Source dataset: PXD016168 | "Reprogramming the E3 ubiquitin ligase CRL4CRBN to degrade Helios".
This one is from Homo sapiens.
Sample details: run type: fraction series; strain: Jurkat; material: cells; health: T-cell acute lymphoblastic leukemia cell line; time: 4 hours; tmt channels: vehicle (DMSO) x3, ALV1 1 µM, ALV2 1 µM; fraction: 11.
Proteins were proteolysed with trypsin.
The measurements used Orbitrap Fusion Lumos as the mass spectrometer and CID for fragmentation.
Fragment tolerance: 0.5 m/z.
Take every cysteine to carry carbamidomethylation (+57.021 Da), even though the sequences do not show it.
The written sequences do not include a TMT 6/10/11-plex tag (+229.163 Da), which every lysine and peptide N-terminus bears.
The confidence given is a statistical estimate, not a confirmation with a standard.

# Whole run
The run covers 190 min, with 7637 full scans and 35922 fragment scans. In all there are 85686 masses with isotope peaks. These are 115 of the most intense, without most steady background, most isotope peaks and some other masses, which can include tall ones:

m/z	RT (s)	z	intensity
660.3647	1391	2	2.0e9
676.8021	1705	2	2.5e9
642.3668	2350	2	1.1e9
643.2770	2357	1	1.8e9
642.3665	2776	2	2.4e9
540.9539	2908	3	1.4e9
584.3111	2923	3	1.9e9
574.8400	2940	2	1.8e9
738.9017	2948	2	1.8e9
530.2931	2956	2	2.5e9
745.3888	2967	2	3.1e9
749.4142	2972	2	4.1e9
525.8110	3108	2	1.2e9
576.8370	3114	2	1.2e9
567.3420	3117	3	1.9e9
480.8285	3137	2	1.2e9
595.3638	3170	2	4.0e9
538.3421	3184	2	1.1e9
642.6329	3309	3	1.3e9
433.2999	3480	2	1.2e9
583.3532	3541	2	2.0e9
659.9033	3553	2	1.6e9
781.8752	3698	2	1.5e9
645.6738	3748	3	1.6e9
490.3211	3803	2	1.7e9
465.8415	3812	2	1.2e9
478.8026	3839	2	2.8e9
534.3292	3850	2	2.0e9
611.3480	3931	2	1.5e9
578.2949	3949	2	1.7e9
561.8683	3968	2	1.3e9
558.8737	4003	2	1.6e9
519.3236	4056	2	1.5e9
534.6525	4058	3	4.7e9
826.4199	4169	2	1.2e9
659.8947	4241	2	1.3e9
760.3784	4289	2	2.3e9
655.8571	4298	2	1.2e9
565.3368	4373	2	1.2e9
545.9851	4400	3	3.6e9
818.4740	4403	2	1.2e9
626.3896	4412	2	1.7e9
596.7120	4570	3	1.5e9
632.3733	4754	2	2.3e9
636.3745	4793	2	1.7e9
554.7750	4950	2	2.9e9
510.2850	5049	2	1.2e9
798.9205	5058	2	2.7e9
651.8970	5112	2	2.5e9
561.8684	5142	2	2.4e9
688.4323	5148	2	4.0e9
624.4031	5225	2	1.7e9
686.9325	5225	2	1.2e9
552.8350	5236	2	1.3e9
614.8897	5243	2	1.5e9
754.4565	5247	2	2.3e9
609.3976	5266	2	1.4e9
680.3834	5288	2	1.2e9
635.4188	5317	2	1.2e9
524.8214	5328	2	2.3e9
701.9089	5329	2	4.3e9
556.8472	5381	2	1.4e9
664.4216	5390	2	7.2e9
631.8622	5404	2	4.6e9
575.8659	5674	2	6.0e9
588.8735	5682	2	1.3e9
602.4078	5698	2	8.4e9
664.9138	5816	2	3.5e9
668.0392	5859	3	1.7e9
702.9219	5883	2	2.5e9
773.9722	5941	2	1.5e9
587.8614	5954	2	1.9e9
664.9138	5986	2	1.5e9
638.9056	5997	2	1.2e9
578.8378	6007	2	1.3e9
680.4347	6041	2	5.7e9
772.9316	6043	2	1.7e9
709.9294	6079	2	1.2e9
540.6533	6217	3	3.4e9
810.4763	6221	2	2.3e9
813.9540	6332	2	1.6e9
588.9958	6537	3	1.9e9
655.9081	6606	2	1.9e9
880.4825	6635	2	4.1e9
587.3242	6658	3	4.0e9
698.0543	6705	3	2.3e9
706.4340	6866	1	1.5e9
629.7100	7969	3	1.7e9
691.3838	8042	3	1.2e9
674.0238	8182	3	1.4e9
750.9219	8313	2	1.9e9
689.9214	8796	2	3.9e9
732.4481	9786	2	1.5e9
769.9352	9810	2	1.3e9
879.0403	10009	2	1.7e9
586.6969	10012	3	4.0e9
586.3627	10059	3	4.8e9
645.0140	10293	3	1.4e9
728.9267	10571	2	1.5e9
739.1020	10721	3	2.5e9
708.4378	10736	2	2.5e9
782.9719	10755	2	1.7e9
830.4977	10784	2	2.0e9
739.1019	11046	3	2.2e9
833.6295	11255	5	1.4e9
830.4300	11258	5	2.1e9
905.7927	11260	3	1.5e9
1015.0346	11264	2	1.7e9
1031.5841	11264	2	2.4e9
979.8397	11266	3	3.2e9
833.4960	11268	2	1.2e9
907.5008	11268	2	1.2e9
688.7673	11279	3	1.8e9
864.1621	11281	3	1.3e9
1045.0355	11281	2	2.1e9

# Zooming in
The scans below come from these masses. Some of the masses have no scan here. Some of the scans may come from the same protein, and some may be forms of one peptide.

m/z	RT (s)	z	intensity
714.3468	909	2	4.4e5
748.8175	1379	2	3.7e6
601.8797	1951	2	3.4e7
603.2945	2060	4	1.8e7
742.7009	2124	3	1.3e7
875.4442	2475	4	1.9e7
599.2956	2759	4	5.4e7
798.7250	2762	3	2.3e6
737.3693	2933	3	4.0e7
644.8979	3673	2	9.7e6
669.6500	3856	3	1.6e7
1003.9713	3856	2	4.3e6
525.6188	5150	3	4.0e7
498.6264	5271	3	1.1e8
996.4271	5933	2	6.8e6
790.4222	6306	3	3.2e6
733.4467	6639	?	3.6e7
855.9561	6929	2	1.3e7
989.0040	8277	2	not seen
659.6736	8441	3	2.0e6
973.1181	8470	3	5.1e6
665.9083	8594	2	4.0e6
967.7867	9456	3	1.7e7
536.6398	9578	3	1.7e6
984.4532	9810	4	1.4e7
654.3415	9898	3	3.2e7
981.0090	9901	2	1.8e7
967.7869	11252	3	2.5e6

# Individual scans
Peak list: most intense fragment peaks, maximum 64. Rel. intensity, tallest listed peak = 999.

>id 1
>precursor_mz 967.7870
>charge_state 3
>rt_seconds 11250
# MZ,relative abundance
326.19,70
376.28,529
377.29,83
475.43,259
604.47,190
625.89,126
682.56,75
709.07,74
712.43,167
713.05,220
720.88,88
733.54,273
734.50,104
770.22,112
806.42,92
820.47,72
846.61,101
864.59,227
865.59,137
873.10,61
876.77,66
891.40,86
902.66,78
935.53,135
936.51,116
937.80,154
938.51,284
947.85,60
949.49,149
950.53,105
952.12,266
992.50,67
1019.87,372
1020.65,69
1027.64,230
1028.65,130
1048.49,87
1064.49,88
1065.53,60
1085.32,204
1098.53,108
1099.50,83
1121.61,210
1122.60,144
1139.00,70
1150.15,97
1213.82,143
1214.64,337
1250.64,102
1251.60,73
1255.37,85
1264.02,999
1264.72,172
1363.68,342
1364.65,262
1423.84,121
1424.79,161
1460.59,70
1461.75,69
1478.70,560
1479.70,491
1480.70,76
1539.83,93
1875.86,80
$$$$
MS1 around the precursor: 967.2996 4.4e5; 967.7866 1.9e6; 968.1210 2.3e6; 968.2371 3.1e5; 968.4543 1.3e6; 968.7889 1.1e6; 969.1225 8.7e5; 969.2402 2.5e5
Call: EGNEM(ox)EGEELDPLDAYMEEVK (0.99)
Protein: Probable ATP-dependent RNA helicase DDX46 (DDX46, Q7L014)
Identified fragments:
1264.02,b20 2+
1478.70,b11
376.28,y1
1479.70,b11 iso1
1019.87,b16 2+
1363.68,b10
733.54,y4
1364.65,b10 iso1
475.43,y2
1027.64,y6
864.59,y5
1121.61,b8
1085.32,b17 2+
604.47,y3
712.43,y10 2+
937.80,b15 2+
1122.60,b8 iso1
1213.82,y8
865.59,y5 iso1
935.53,b6
1028.65,y6 iso1
625.89,b9 2+
1423.84,y10
770.22,y11 2+
1098.53,y7
734.50,y4 iso1
1250.64,b9
846.61,y5-H2O
806.42,b5
1048.49,y16 2+
891.40,y13 2+
1099.50,y7 iso1
377.29,y1 iso1
902.66,b14 2+
682.56,b10 2+
1251.60,b9 iso1
992.50,b7

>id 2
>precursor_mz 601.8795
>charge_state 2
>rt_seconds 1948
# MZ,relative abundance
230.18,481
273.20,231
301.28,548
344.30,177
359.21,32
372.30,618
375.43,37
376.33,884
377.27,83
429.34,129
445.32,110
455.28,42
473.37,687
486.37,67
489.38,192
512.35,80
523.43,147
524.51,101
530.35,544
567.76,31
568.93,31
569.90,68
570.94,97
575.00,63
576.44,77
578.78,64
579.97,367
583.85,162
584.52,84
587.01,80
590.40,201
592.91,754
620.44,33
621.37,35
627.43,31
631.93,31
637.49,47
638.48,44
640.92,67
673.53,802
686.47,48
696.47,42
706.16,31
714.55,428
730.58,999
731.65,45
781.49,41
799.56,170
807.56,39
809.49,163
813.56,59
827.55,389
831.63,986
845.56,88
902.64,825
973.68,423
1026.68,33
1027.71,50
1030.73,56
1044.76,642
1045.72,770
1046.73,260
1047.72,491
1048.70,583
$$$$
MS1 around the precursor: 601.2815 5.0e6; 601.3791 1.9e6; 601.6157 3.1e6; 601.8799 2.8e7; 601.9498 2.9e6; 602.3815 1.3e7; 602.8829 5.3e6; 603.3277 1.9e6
Call: AANLDLK (0.35) / anything else (0.65)
Protein: Transmembrane channel-like protein 1 (TMC1, Q8TDI8), if the peptide is right
Identified fragments:
831.63,y5
376.33,y1
902.64,y6
592.91,precursor-H2O 2+
372.30,b2
301.28,b1
714.55,b5
827.55,b6
273.20,a1
489.38,y2
344.30,a2
799.56,a6
809.49,b6-H2O
377.27,y1 iso1
486.37,b3
813.56,y5-H2O
686.47,a5
696.47,b5-H2O

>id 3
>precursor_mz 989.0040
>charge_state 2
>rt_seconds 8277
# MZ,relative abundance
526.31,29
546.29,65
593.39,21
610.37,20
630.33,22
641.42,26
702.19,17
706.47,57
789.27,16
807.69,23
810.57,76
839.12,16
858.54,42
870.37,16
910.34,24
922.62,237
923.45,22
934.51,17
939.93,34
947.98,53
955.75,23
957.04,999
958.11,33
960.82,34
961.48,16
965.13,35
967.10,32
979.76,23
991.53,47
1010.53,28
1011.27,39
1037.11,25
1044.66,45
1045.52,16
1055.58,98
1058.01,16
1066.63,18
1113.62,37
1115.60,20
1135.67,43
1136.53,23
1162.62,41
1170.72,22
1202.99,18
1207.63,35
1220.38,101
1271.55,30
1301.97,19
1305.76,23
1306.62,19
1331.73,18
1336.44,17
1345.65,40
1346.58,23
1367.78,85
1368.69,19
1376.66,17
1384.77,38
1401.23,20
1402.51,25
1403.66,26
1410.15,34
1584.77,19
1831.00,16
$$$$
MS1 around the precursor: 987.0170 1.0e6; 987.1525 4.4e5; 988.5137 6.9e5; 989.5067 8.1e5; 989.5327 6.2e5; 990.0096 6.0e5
Call: YSLLTDGSWDM(ox)SK (0.99)
Protein: 3'-5' exoribonuclease 1 (ERI1, Q8IV48)
Identified fragments:
922.62,b6
1055.58,y7
1367.78,b10
706.47,b4
1384.77,y10
1271.55,y9
979.76,b7
807.69,b5
923.45,b6 iso1
1170.72,y8
1368.69,b10 iso1
1066.63,b8

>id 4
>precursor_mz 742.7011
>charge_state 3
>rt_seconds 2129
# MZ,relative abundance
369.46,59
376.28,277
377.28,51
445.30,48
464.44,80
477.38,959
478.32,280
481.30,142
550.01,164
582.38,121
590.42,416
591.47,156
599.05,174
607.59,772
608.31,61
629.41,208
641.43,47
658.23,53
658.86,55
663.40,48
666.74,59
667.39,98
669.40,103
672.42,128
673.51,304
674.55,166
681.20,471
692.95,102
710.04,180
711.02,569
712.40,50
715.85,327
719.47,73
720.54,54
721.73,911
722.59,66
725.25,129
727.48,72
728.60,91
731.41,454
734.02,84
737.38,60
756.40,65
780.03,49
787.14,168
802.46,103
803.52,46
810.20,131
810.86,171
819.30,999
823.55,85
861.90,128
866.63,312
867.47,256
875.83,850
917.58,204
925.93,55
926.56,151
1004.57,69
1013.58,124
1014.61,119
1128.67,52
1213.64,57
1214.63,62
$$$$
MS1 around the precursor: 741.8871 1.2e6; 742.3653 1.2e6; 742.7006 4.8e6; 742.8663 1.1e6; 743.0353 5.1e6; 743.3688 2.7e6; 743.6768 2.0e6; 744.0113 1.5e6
Call: SQHSSGNGNDFEM(ox)ITK (0.99)
Protein: Translocation protein SEC62 (SEC62, Q99442)
Identified fragments:
819.30,b13 2+
477.38,y2
875.83,b14 2+
607.59,b10 2+
681.20,b11 2+
590.42,y3
866.63,y5
478.32,y2 iso1
376.28,y1
550.01,b9 2+
591.47,y3 iso1
1013.58,y6
582.38,b3
669.40,b4
464.44,b7 2+
719.47,y4-H2O
756.40,b5
737.38,y4
369.46,y4 2+
1213.64,b10
925.93,b15 2+
1128.67,y7
377.28,y1 iso1
445.30,b2

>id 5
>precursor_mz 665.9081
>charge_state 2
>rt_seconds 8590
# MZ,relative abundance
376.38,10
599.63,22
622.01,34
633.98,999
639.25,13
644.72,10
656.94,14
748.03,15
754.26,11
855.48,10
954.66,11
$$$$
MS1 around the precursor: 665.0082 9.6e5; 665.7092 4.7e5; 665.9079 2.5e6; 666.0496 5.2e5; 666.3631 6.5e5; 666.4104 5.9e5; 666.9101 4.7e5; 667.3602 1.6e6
Call: M(ox)VNLLQIVR (0.90)
Protein: NADH dehydrogenase [ubiquinone] 1 beta subcomplex subunit 1 (NDUFB1, O75438)
Identified fragments: none

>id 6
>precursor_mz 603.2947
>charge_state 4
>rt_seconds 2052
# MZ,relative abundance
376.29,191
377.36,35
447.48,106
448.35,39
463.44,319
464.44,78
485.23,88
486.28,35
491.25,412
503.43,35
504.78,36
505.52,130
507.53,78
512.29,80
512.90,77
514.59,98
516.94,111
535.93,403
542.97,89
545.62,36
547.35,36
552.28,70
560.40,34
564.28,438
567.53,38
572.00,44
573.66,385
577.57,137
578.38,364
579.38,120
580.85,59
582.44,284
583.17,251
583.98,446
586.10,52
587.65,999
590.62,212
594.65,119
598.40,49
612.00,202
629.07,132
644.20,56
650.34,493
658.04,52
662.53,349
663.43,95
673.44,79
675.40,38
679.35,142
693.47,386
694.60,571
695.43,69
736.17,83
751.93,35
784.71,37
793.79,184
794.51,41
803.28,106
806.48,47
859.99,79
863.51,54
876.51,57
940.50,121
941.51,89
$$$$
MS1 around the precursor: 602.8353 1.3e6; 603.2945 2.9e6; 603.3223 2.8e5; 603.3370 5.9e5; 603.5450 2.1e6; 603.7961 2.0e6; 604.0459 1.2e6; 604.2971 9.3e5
Call: LGM(ox)DYDGRPHCGLDDSK (0.99)
Protein: 3'-5' exoribonuclease 1 (ERI1, Q8IV48)
Identified fragments:
694.60,b10 2+
650.34,b15 3+
583.98,y13 3+
491.25,y11 3+
535.93,b12 3+
693.47,y4
573.66,b13 3+
578.38,y3
662.53,b4
463.44,y2
612.00,b14 3+
376.29,y1
793.79,y12 2+ or b12-H2O 2+
679.35,b16 3+
577.57,b8 2+
940.50,b6
579.38,y3 iso1
516.94,b11 3+
803.28,b12 2+
663.43,b4 iso1
941.51,b6 iso1
736.17,y11 2+
512.29,y7 2+
464.44,y2 iso1
580.85,y8 2+
863.51,y6
806.48,y5
675.40,y4-H2O
547.35,b3
377.36,y1 iso1
560.40,y3-H2O

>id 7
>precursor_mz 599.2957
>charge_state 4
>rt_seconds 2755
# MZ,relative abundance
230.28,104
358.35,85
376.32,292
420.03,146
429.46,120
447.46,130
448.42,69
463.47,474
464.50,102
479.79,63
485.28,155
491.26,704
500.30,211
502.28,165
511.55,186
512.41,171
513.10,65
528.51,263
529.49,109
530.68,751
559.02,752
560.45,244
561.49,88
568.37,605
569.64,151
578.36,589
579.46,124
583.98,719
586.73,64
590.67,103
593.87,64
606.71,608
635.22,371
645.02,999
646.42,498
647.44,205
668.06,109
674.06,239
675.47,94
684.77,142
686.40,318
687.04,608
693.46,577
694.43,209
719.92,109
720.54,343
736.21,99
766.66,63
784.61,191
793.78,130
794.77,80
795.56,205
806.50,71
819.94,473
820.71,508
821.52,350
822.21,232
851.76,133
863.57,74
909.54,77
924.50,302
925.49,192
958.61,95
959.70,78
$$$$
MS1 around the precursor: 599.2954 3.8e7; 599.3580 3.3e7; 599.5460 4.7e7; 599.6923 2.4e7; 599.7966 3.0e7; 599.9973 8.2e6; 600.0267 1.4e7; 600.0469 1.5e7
Relative to scan 6, this peptide measures about 16.00 Da lighter. The peaks in common include scan 6's y1, y2, y3, y4, y5, y6, y11 2+ and y13 3+. Shifted by that mass, divided by the ion's charge: scan 6's b4 to 646.42, b6 to 924.50, b8 2+ to 569.64, b10 2+ to 686.40, b12 3+ to 530.68.
Call: LGMDYDGRPHCGLDDSK (0.99)
Protein: 3'-5' exoribonuclease 1 (ERI1, Q8IV48)
Identified fragments:
645.02,b15 3+
530.68,b12 3+
583.98,y13 3+
491.26,y11 3+ or b7 2+
606.71,b14 3+
568.37,b13 3+
578.36,y3
693.46,y4
646.42,b4
463.47,y2
686.40,b10 2+
924.50,b6
376.32,y1
560.45,b8-H2O 2+ or y3-H2O
694.43,y4 iso1
647.44,b4 iso1
925.49,b6 iso1
784.61,y12-H2O 2+
569.64,b8 2+
851.76,b13 2+
793.78,y12 2+
579.46,y3 iso1
464.50,y2 iso1
736.21,y11 2+
358.35,y1-H2O
863.57,y6
806.50,y5
766.66,b11 2+

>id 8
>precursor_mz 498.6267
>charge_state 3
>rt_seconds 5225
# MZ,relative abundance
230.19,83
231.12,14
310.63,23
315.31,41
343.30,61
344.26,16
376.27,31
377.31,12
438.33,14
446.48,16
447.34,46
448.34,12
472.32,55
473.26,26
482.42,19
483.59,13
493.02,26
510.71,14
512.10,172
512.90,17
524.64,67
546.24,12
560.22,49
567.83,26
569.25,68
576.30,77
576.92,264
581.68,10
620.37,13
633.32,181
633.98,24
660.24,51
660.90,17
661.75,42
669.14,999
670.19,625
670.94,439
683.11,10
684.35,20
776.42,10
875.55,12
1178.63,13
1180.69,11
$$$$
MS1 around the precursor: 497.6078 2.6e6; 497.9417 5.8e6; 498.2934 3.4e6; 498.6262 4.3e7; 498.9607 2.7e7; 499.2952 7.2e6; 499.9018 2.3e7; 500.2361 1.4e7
Call: LEM(ox)EGITVK (0.90)
Protein: Probable ATP-dependent RNA helicase DDX46 (DDX46, Q7L014)
Identified fragments:
512.10,y7 2+
343.30,b1
472.32,b2
315.31,a1
376.27,y1
875.55,y6

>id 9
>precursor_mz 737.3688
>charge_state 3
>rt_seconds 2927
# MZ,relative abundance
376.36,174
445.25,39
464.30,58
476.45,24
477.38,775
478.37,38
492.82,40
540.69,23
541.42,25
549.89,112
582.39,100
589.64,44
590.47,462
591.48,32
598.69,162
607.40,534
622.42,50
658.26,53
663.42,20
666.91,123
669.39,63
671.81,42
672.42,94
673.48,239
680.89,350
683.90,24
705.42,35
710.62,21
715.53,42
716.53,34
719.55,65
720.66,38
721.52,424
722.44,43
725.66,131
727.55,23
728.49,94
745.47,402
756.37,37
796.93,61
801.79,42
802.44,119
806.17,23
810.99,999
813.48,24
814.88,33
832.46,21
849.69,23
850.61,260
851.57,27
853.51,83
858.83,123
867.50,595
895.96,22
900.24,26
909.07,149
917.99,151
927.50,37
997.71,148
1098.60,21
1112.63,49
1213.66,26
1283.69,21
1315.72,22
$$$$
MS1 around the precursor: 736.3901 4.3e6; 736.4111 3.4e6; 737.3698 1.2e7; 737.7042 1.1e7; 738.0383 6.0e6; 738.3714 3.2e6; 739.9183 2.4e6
Relative to scan 4, this peptide measures about 16.00 Da lighter. Shared peaks include scan 4's b7 2+, b9 2+, b10, b10 2+, b11 2+, y1, y2 and y3. Shifted by that mass, divided by the ion's charge: scan 4's b13 2+ to 810.99, b14 2+ to 867.50, b15 2+ to 917.99, y4 to 721.52, y5 to 850.61.
Call: SQHSSGNGNDFEMITK (0.99)
Protein: Translocation protein SEC62 (SEC62, Q99442)
Identified fragments:
810.99,b13 2+
477.38,y2
867.50,b14 2+
607.40,b10 2+
590.47,y3
721.52,y4
745.47,b12 2+
680.89,b11 2+
850.61,y5
376.36,y1
917.99,b15 2+
909.07,b15-H2O 2+
997.71,y6
549.89,b9 2+
582.39,b3
669.39,b4
464.30,b7 2+
1112.63,y7
722.44,y4 iso1
492.82,b8 2+
445.25,b2
478.37,y2 iso1
756.37,b5
927.50,b7
814.88,y13 2+
591.48,y3 iso1
851.57,y5 iso1
1213.66,b10
813.48,b6
1283.69,y9
832.46,y5-H2O
1098.60,b9

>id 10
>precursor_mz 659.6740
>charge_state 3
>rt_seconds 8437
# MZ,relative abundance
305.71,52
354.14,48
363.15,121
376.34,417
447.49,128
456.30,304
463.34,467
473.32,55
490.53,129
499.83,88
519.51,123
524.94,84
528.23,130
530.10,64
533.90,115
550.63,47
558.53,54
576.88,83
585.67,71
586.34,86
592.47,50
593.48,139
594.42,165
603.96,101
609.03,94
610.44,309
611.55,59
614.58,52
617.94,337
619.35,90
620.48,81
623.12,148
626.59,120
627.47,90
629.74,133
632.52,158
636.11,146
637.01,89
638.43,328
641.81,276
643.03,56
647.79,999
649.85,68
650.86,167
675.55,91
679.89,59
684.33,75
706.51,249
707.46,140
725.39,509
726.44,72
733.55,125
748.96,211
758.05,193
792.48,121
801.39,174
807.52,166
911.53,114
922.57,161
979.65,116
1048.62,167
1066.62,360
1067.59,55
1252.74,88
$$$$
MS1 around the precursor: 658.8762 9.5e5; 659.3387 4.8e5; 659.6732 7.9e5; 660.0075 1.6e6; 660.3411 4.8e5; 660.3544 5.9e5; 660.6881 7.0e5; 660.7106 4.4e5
Same neutral mass as scan 3, at another charge, but 3 min later. Shared peaks include scan 3's b4, b5, b6, b7 and b8.
Call: YSLLTDGSWDM(ox)SK (0.99)
Protein: 3'-5' exoribonuclease 1 (ERI1, Q8IV48)
Identified fragments:
725.39,y4
463.34,y2
376.34,y1
1066.62,b8
617.94,b9-H2O 2+
610.44,y3
456.30,y5 2+
706.51,b4
758.05,b11 2+
801.39,b12 2+
1048.62,b8-H2O
807.52,b5
922.57,b6
593.48,b3
528.23,y7 2+
490.53,b7 2+
979.65,b7
533.90,b8 2+
911.53,y5
675.55,b10-H2O 2+
1252.74,b9
499.83,y6 2+
524.94,b8-H2O 2+
576.88,y8-H2O 2+
726.44,y4 iso1
611.55,y3 iso1
1067.59,b8 iso1
305.71,y3 2+
592.47,y3-H2O

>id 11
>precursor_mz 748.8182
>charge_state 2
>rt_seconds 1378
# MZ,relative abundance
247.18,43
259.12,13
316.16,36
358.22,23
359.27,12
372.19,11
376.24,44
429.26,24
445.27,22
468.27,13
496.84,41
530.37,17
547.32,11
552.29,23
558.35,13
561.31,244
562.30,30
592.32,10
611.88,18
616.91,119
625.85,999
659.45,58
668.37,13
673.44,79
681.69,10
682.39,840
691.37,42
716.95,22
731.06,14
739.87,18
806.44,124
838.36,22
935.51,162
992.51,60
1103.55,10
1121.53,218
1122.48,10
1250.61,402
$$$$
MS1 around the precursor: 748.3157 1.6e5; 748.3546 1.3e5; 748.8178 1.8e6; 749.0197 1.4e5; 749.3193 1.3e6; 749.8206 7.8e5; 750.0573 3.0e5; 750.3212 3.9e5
Compared with scan 1, this peptide measures about 1404.72 Da lighter. The peaks in common include scan 1's b5, b6, b7, b8 and b9.
Call: EGNEM(ox)EGEELD (0.99)
Protein: Probable ATP-dependent RNA helicase DDX46 (DDX46, Q7L014)
Identified fragments:
1250.61,b9
1121.53,b8
935.51,b6
806.44,b5
673.44,y6-H2O
992.51,b7
659.45,b4
376.24,y3
247.18,y2
691.37,y6
358.22,y3-H2O
838.36,y7
530.37,b3
1122.48,b8 iso1
1103.55,b8-H2O

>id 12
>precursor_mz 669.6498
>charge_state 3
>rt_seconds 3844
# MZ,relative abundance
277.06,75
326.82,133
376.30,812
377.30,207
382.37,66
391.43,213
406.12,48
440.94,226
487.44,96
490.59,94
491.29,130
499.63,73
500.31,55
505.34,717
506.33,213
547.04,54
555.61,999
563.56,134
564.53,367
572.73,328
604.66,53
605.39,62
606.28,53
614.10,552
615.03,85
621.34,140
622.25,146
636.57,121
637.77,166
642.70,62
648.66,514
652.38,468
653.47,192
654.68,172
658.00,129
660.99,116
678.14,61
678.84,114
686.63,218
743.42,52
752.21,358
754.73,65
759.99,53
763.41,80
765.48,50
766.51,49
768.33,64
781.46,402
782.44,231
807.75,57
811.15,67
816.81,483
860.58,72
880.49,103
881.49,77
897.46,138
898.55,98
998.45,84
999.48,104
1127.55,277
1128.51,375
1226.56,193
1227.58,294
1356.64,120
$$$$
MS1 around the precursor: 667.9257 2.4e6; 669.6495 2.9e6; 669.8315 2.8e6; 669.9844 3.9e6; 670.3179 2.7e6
Call: EMDYETEVEM(ox)EK (0.99)
Protein: Nuclear pore complex protein Nup160 (NUP160, Q12769)
Identified fragments:
555.61,y7 2+ or b7-H2O 2+
376.30,y1
505.34,y2
614.10,b8 2+
816.81,b11 2+
652.38,y3
781.46,y4
564.53,b7 2+
752.21,b10 2+
1127.55,b7
782.44,y4 iso1
440.94,y5 2+
391.43,y4 2+
506.33,y2 iso1
377.30,y1 iso1
1226.56,b8
653.47,y3 iso1
897.46,b5
326.82,y3 2+
880.49,y5
898.55,b5 iso1
998.45,b6
763.41,y4-H2O
499.63,b6 2+
768.33,b4
605.39,b3

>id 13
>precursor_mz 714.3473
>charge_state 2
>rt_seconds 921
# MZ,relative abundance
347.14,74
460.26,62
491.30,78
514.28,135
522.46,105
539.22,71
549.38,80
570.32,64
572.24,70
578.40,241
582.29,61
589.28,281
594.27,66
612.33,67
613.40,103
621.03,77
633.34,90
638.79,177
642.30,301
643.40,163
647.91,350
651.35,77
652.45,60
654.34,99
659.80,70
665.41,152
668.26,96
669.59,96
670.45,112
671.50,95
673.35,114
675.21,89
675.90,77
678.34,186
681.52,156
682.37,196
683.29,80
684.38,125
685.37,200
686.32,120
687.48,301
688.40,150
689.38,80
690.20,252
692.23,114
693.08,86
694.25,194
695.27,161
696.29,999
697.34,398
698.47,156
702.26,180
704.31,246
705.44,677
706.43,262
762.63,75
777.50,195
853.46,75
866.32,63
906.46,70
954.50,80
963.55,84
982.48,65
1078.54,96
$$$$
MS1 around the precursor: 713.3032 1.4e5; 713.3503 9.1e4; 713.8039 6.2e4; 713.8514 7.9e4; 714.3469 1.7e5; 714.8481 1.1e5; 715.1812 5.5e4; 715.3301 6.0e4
Call: not identified

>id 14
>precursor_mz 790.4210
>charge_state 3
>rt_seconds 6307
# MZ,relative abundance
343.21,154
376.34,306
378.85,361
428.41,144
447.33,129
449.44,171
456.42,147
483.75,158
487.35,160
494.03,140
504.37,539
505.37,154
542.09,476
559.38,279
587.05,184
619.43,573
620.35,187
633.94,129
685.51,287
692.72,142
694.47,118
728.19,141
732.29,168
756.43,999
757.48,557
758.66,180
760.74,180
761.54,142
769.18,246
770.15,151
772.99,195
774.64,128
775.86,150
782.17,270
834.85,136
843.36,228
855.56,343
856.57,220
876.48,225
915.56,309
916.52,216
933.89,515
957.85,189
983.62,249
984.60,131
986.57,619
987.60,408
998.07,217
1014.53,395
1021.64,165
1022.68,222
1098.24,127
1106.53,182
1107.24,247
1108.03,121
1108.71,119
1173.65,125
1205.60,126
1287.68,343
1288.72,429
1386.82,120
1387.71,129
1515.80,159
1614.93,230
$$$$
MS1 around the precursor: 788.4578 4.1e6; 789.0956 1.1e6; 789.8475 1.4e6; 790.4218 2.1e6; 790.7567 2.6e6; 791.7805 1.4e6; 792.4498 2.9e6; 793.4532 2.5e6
Call: IIGGDTEAWDVQVHDQK (0.99)
Protein: RIB43A-like with coiled-coils protein 2 (RIBC2, Q9H4K1)
Identified fragments:
756.43,y4
986.57,b8
619.43,y3
757.48,y4 iso1
504.37,y2
933.89,b15 2+
542.09,y7 2+
987.60,b8 iso1
378.85,y4 2+
1287.68,b10
855.56,y5
915.56,b7
376.34,y1
685.51,b5
983.62,y6
843.36,y12 2+
856.57,y5 iso1
916.52,b7 iso1
957.85,y15 2+
620.35,y3 iso1
587.05,b9 2+
487.35,y2-NH3
505.37,y2 iso1
343.21,b1 or b5 2+
456.42,b2
428.41,a2 or y5 2+
692.72,y9 2+
728.19,y10 2+
494.03,b8 2+
984.60,y6 iso1
1387.71,b11 iso1
1386.82,b11

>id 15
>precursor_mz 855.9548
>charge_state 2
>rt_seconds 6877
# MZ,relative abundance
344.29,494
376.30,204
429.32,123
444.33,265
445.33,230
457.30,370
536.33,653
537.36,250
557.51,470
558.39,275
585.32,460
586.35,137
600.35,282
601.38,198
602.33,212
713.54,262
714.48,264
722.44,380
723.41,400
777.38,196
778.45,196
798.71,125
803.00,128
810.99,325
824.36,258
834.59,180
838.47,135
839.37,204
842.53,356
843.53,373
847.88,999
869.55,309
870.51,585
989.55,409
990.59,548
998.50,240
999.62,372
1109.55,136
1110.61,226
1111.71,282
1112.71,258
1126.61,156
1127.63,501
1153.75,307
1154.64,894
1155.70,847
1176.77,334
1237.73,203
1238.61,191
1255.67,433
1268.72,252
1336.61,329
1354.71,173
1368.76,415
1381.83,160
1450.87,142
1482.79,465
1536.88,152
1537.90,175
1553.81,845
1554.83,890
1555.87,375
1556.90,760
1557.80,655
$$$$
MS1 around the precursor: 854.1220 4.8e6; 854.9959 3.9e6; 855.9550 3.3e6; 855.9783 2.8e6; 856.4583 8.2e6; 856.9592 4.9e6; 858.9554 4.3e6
Call: NLQQEFWCK (0.99)
Protein: Nuclear pore complex protein Nup160 (NUP160, Q12769)
Identified fragments:
536.33,y2
344.29,b1
557.51,a3
585.32,b3
989.55,b6
722.44,y3
457.30,b2
842.53,b5
869.55,y4
713.54,b4
537.36,y2 iso1
998.50,y5
376.30,y1
1126.61,y6
586.35,b3 iso1
1109.55,y6-NH3
429.32,a2

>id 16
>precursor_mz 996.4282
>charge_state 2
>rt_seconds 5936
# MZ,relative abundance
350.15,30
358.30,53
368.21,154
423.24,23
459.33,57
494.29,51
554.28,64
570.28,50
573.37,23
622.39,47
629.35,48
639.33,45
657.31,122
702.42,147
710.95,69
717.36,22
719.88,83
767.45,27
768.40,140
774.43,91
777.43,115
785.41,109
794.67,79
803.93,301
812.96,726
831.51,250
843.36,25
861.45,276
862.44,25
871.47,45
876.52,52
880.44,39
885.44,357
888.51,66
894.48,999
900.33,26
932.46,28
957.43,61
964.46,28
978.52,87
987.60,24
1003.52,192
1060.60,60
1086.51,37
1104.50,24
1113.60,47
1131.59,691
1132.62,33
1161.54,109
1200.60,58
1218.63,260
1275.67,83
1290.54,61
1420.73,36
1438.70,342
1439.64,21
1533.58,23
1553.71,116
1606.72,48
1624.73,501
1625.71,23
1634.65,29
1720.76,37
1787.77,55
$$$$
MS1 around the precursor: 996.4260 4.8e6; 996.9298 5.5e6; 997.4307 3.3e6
Call: QTGGEEGDGASGYDAYW (0.99)
Protein: Zinc finger protein 330 (ZNF330, Q9Y3S2)
Identified fragments:
1131.59,b10
1624.73,b15
1438.70,b13
861.45,y7
1218.63,b11
831.51,b6
1003.52,b8
368.21,y2
702.42,b5
1553.71,b14
1161.54,y11
774.43,y6
1275.67,b12
888.51,b7
554.28,y4
1290.54,y12
1060.60,b9
1200.60,b11-H2O
459.33,b2
1787.77,b16
358.30,b1
1606.72,b15-H2O
1113.60,b10-H2O
871.47,b7-NH3
1086.51,y10-H2O
1420.73,b13-H2O
1132.62,b10 iso1
350.15,y2-H2O
1634.65,y16
932.46,y8
862.44,y7 iso1
843.36,y7-H2O
987.60,precursor-H2O 2+
1104.50,y10
1625.71,b15 iso1
1533.58,y15
573.37,b4
717.36,y5
1439.64,b13 iso1

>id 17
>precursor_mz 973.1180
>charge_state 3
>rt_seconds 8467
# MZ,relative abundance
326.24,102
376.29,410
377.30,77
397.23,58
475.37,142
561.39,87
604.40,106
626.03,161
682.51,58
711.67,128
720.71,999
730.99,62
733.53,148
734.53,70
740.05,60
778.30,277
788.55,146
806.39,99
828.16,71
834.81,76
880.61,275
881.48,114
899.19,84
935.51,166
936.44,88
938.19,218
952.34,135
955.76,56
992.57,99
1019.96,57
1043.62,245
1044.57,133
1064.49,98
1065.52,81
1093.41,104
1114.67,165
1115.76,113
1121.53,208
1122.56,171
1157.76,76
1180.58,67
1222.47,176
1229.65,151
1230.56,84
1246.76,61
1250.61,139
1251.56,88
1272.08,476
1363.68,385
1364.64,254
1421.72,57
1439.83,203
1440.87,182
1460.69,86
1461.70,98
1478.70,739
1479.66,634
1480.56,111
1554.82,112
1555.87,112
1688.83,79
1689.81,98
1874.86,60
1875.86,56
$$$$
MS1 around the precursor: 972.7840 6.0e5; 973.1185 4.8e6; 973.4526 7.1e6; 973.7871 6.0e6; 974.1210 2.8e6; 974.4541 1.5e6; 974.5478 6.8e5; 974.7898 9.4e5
Compared with scan 1, the neutral mass is about 15.99 Da heavier. Recurring here: that scan's b10, b10 2+, b11, b15 2+, y1, y2, y3 and y4. Moved by the same mass: scan 1's y5 to 880.61, y6 to 1043.62, y7 to 1114.67, y8 to 1229.65, y10 to 1439.83.
Call: EGNEM(ox)EGEELDPLDAYM(ox)EEVK (0.99)
Protein: Probable ATP-dependent RNA helicase DDX46 (DDX46, Q7L014)
Identified fragments:
720.71,y10 2+
1478.70,b11
1479.66,b11 iso1
376.29,y1
1363.68,b10
778.30,y11 2+
880.61,y5
1364.64,b10 iso1
1043.62,y6
938.19,b15 2+
1121.53,b8
1439.83,y10
1440.87,y10 iso1
1122.56,b8 iso1
935.51,b6
1114.67,y7
626.03,b9 2+
1229.65,y8
733.53,y4
788.55,b12 2+
475.37,y2
1250.61,b9
1044.57,y6 iso1
711.67,y10-H2O 2+
881.48,y5 iso1
1115.76,y7 iso1
1554.82,y11
1555.87,y11 iso1
604.40,y3
806.39,b5
1689.81,b13 iso1
1461.70,b11-NH3
936.44,b6 iso1
561.39,b8 2+
1460.69,b11-H2O
1230.56,y8 iso1
899.19,y13 2+
1688.83,b13
377.30,y1 iso1
1157.76,b18 2+
834.81,y12 2+
734.53,y4 iso1
730.99,b11-H2O 2+
1874.86,b15
740.05,b11 2+
682.51,b10 2+
1421.72,y10-H2O
1875.86,b15 iso1

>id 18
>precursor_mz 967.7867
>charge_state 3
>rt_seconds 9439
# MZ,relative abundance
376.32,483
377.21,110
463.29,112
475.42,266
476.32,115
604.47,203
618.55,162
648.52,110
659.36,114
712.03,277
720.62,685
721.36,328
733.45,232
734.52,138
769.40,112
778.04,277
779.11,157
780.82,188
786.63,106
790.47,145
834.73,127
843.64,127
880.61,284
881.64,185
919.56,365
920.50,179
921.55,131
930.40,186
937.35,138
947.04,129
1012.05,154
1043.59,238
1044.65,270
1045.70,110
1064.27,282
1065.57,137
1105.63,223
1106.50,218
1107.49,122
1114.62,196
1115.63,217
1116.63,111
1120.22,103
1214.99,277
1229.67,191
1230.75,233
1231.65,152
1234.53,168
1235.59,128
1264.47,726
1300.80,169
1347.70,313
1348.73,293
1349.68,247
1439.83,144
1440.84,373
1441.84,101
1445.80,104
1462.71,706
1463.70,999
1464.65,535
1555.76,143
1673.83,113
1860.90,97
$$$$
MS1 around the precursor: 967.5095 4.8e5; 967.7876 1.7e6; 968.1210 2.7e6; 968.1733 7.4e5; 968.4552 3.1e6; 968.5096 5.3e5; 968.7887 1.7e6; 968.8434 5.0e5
The same precursor as scan 1, but 30 min earlier. A modification may sit on another residue here, which would move the fragments between the two sites. Recurring here: that scan's y1, y2, y3 and y4.
Call: EGNEMEGEELDPLDAYM(ox)EEVK (0.99)
Protein: Probable ATP-dependent RNA helicase DDX46 (DDX46, Q7L014)
Identified fragments:
1462.71,b11
720.62,y10 2+
376.32,y1
919.56,b6
1347.70,b10
1348.73,b10 iso1
880.61,y5
778.04,y11 2+
475.42,y2
1043.59,y6
733.45,y4
1105.63,b8
604.47,y3
1114.62,y7
1229.67,y8
780.82,b12 2+
930.40,b15 2+
881.64,y5 iso1
920.50,b6 iso1
1234.53,b9
790.47,b5
1439.83,y10
734.52,y4 iso1
1235.59,b9 iso1
834.73,y12 2+
476.32,y2 iso1
659.36,b4
377.21,y1 iso1

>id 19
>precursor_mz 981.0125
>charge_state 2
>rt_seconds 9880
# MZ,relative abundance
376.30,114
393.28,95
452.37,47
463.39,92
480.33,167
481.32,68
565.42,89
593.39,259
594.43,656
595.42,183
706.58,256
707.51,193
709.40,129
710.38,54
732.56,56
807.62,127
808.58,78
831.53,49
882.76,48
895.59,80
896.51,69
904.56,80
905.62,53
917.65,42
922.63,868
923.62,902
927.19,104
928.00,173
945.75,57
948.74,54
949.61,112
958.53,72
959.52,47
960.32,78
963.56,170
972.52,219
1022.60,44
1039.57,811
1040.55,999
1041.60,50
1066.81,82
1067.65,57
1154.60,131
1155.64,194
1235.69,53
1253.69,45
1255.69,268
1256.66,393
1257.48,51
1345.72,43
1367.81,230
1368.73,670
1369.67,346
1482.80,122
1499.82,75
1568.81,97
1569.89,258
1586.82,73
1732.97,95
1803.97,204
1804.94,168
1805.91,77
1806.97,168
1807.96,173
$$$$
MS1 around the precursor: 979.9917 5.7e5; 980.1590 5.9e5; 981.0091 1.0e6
Against scan 3, the neutral mass is about 15.98 Da lighter. Recurring here: that scan's b4, b5, b6 and b10. Moved by the same mass: that scan's y7 to 1039.57, y8 to 1154.60, y9 to 1255.69, y10 to 1368.73.
Call: YSLLTDGSWDMSK (0.99)
Protein: 3'-5' exoribonuclease 1 (ERI1, Q8IV48)
Identified fragments:
922.63,b6
1039.57,y7
1368.73,y10
594.43,y3
1369.67,y10 iso1
1255.69,y9
593.39,b3
706.58,b4
1367.81,b10
595.42,y3 iso1
480.33,b2
1154.60,y8
709.40,y4
807.62,b5
376.30,y1
1568.81,y12
393.28,b1
463.39,y2
565.42,a3
904.56,b6-H2O
895.59,y5
808.58,b5 iso1
481.32,b2 iso1
732.56,y11-H2O 2+
710.38,y4 iso1
905.62,b6-H2O iso1
1235.69,b9-NH3
452.37,a2
1022.60,y7-NH3

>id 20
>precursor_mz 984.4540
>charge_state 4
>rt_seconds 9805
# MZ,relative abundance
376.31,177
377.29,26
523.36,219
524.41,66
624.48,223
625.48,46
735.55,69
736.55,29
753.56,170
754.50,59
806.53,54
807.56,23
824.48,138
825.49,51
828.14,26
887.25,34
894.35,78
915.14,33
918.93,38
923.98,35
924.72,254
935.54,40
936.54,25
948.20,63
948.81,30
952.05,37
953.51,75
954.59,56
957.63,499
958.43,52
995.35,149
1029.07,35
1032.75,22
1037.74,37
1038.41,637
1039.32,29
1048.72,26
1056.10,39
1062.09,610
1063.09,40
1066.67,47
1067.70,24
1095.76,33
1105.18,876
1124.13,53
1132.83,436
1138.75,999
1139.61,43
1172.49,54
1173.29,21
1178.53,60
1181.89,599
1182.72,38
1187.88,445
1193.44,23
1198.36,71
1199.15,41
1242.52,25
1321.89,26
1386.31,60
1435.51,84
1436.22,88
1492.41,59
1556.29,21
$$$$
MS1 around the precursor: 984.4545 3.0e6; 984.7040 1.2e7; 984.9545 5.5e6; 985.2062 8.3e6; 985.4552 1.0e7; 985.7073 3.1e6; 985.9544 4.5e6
Call: SFCHNFLCEDDQFEHQASCQVLEAETFK (0.90)
Protein: Zinc finger protein 330 (ZNF330, Q9Y3S2)
Identified fragments:
624.48,y3
523.36,y2
376.31,y1
753.56,y4
824.48,y5
1435.51,b21 2+
953.51,y6
735.55,y4-H2O
524.41,y2 iso1
754.50,y4 iso1
954.59,y6 iso1
825.49,y5 iso1
1066.67,y7
625.48,y3 iso1
935.54,y6-H2O
736.55,y4-H2O iso1
1067.70,y7 iso1
1556.29,b23 2+

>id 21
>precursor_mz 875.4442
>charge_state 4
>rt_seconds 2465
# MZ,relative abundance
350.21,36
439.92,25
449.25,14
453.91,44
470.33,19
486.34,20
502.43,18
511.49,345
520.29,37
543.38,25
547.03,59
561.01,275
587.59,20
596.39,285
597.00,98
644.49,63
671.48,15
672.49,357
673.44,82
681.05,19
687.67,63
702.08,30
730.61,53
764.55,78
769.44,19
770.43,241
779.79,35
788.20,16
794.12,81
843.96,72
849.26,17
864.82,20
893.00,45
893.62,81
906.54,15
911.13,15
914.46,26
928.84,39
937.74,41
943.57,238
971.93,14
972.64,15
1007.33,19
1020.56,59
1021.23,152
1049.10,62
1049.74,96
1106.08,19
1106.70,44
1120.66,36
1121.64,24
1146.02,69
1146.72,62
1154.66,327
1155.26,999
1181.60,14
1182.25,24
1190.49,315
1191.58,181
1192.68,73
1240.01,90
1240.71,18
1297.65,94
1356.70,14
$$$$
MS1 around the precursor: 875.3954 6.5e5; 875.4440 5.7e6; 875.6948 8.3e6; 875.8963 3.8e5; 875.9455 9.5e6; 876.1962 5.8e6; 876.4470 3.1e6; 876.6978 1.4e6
Call: GAQGEPHDVAPNGPSAGGLAIPQSSSSSSRPPTR (0.99)
Protein: Serine/threonine-protein kinase PAK 4 (PAK4, O96013)
Identified fragments:
672.49,b5
511.49,b8 2+
1154.66,y24 2+
1190.49,y25 2+
596.39,b10 2+
561.01,b9 2+
943.57,y29 3+
1297.65,y27 2+ or b26-H2O 2+
1240.01,y26 2+
673.44,b5 iso1
794.12,y25 3+
1049.10,y22 2+
1020.56,y21 2+
730.61,b13 2+
893.00,y18 2+
453.91,b7 2+
1120.66,b9
702.08,b12 2+
543.38,b4
1121.64,b9 iso1

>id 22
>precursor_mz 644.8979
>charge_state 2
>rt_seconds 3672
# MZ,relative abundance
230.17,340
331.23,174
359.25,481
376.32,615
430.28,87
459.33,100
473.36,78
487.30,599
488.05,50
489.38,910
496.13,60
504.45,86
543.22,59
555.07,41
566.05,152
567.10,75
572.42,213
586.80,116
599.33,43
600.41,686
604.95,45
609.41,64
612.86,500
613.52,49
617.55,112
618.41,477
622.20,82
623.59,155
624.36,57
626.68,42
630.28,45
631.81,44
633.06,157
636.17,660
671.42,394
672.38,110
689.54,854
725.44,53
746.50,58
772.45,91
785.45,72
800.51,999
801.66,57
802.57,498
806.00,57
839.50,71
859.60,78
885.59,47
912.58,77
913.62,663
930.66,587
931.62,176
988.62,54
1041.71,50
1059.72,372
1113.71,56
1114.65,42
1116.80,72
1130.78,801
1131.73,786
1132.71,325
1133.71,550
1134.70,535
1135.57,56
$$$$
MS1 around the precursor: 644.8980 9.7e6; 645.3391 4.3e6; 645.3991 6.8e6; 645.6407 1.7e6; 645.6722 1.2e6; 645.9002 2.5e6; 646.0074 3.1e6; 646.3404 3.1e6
Call: EQIAELK (0.80) / EQLAELK (0.20)
Protein: Probable ATP-dependent RNA helicase DDX46 (DDX46, Q7L014) (or a close relative)
Identified fragments under the best match:
800.51,b5
489.38,y2
689.54,y4
600.41,b3
913.62,b6
636.17,precursor-H2O 2+
376.32,y1
487.30,b2
930.66,y6
802.57,y5
359.25,b1
618.41,y3
671.42,b4
572.42,a3
931.62,y6 iso1
331.23,a1
672.38,b4 iso1
459.33,a2
772.45,a5
912.58,y6-H2O
785.45,y5-NH3
801.66,b5 iso1
885.59,a6

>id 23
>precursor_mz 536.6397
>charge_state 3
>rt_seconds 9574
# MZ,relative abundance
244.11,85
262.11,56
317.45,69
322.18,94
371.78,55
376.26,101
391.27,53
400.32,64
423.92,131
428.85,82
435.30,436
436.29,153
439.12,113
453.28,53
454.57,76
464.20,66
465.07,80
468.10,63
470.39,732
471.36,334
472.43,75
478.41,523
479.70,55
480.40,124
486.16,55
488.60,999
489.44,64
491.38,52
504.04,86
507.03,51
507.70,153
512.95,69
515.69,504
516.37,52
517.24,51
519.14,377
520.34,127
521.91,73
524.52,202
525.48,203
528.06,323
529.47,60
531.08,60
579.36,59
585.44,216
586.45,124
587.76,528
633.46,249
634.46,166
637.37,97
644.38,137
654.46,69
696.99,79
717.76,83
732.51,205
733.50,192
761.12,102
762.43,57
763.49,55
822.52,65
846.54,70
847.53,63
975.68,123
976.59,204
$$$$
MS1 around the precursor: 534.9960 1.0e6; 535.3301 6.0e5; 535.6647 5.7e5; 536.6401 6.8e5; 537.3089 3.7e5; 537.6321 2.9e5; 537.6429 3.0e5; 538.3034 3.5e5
Call: ELLFNEVVIM(ox)R (0.90)
Protein: Serine/threonine-protein kinase PAK 4 (PAK4, O96013) (or a close relative)
Identified fragments:
488.60,b6 2+
587.76,b8 2+
435.30,y3
633.46,y5
585.44,b3
732.51,b4
436.29,y3 iso1
644.38,b9 2+
423.92,b5 2+
975.68,b6
439.12,y7 2+
322.18,y2
717.76,b10 2+
846.54,b5
317.45,y5 2+
762.43,y6
516.37,y4-H2O

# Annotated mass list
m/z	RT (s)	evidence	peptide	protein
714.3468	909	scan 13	no label	-
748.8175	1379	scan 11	EGNEM(ox)EGEELD	DDX46
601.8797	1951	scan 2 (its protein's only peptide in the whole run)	AANLDLK (only a guess)	TMC1, if the peptide is right (rests on one peptide)
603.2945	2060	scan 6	LGM(ox)DYDGRPHCGLDDSK	ERI1
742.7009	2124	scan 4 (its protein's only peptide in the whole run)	SQHSSGNGNDFEM(ox)ITK	SEC62 (rests on one peptide)
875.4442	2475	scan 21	GAQGEPHDVAPNGPSAGGLAIPQSSSSSSRPPTR	PAK4
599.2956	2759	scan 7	LGMDYDGRPHCGLDDSK	ERI1
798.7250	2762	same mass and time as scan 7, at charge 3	LGMDYDGRPHCGLDDSK	ERI1
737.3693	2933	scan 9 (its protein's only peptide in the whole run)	SQHSSGNGNDFEMITK	SEC62 (rests on one peptide)
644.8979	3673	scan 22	EQIAELK (I or L uncertain)	DDX46 (or a close relative)
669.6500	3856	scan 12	EMDYETEVEM(ox)EK	NUP160
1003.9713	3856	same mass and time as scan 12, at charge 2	EMDYETEVEM(ox)EK	NUP160
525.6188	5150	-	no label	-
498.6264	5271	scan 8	LEM(ox)EGITVK	DDX46
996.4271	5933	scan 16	QTGGEEGDGASGYDAYW	ZNF330
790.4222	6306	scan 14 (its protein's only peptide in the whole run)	IIGGDTEAWDVQVHDQK	RIBC2 (rests on one peptide)
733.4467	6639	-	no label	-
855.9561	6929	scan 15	NLQQEFWCK	NUP160
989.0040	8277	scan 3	YSLLTDGSWDM(ox)SK	ERI1
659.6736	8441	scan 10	YSLLTDGSWDM(ox)SK	ERI1
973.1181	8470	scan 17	EGNEM(ox)EGEELDPLDAYM(ox)EEVK	DDX46
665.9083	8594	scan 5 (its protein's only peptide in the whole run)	M(ox)VNLLQIVR	NDUFB1 (rests on one peptide)
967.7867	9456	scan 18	EGNEMEGEELDPLDAYM(ox)EEVK	DDX46
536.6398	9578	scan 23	ELLFNEVVIM(ox)R	PAK4 (or a close relative)
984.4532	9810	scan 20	SFCHNFLCEDDQFEHQASCQVLEAETFK	ZNF330
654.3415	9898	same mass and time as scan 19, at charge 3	YSLLTDGSWDMSK	ERI1
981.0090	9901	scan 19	YSLLTDGSWDMSK	ERI1
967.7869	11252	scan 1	EGNEM(ox)EGEELDPLDAYMEEVK	DDX46

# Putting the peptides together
- Scans 1, 8, 11, 17, 18 and 22: 4 peptides of Probable ATP-dependent RNA helicase DDX46 (DDX46, Q7L014). These scans cover residues 216-236, 355-363 and 487-493 of its 1031 residues. 1 of the peptides could also come from a close relative.
- Scans 3, 6, 7, 10 and 19: 2 peptides of 3'-5' exoribonuclease 1 (ERI1, Q8IV48). These scans cover residues 225-237 and 284-300 of its 349 residues.
- Scans 12 and 15: 2 peptides of Nuclear pore complex protein Nup160 (NUP160, Q12769). These scans cover residues 522-530 and 678-689 of its 1436 residues.
- Scans 16 and 20: 2 peptides of Zinc finger protein 330 (ZNF330, Q9Y3S2). These scans cover residues 147-174 and 238-254 of its 320 residues.
- Scans 21 and 23: 2 peptides of Serine/threonine-protein kinase PAK 4 (PAK4, O96013). These scans cover residues 219-252 and 361-371 of its 591 residues. 1 of the peptides could also come from a close relative.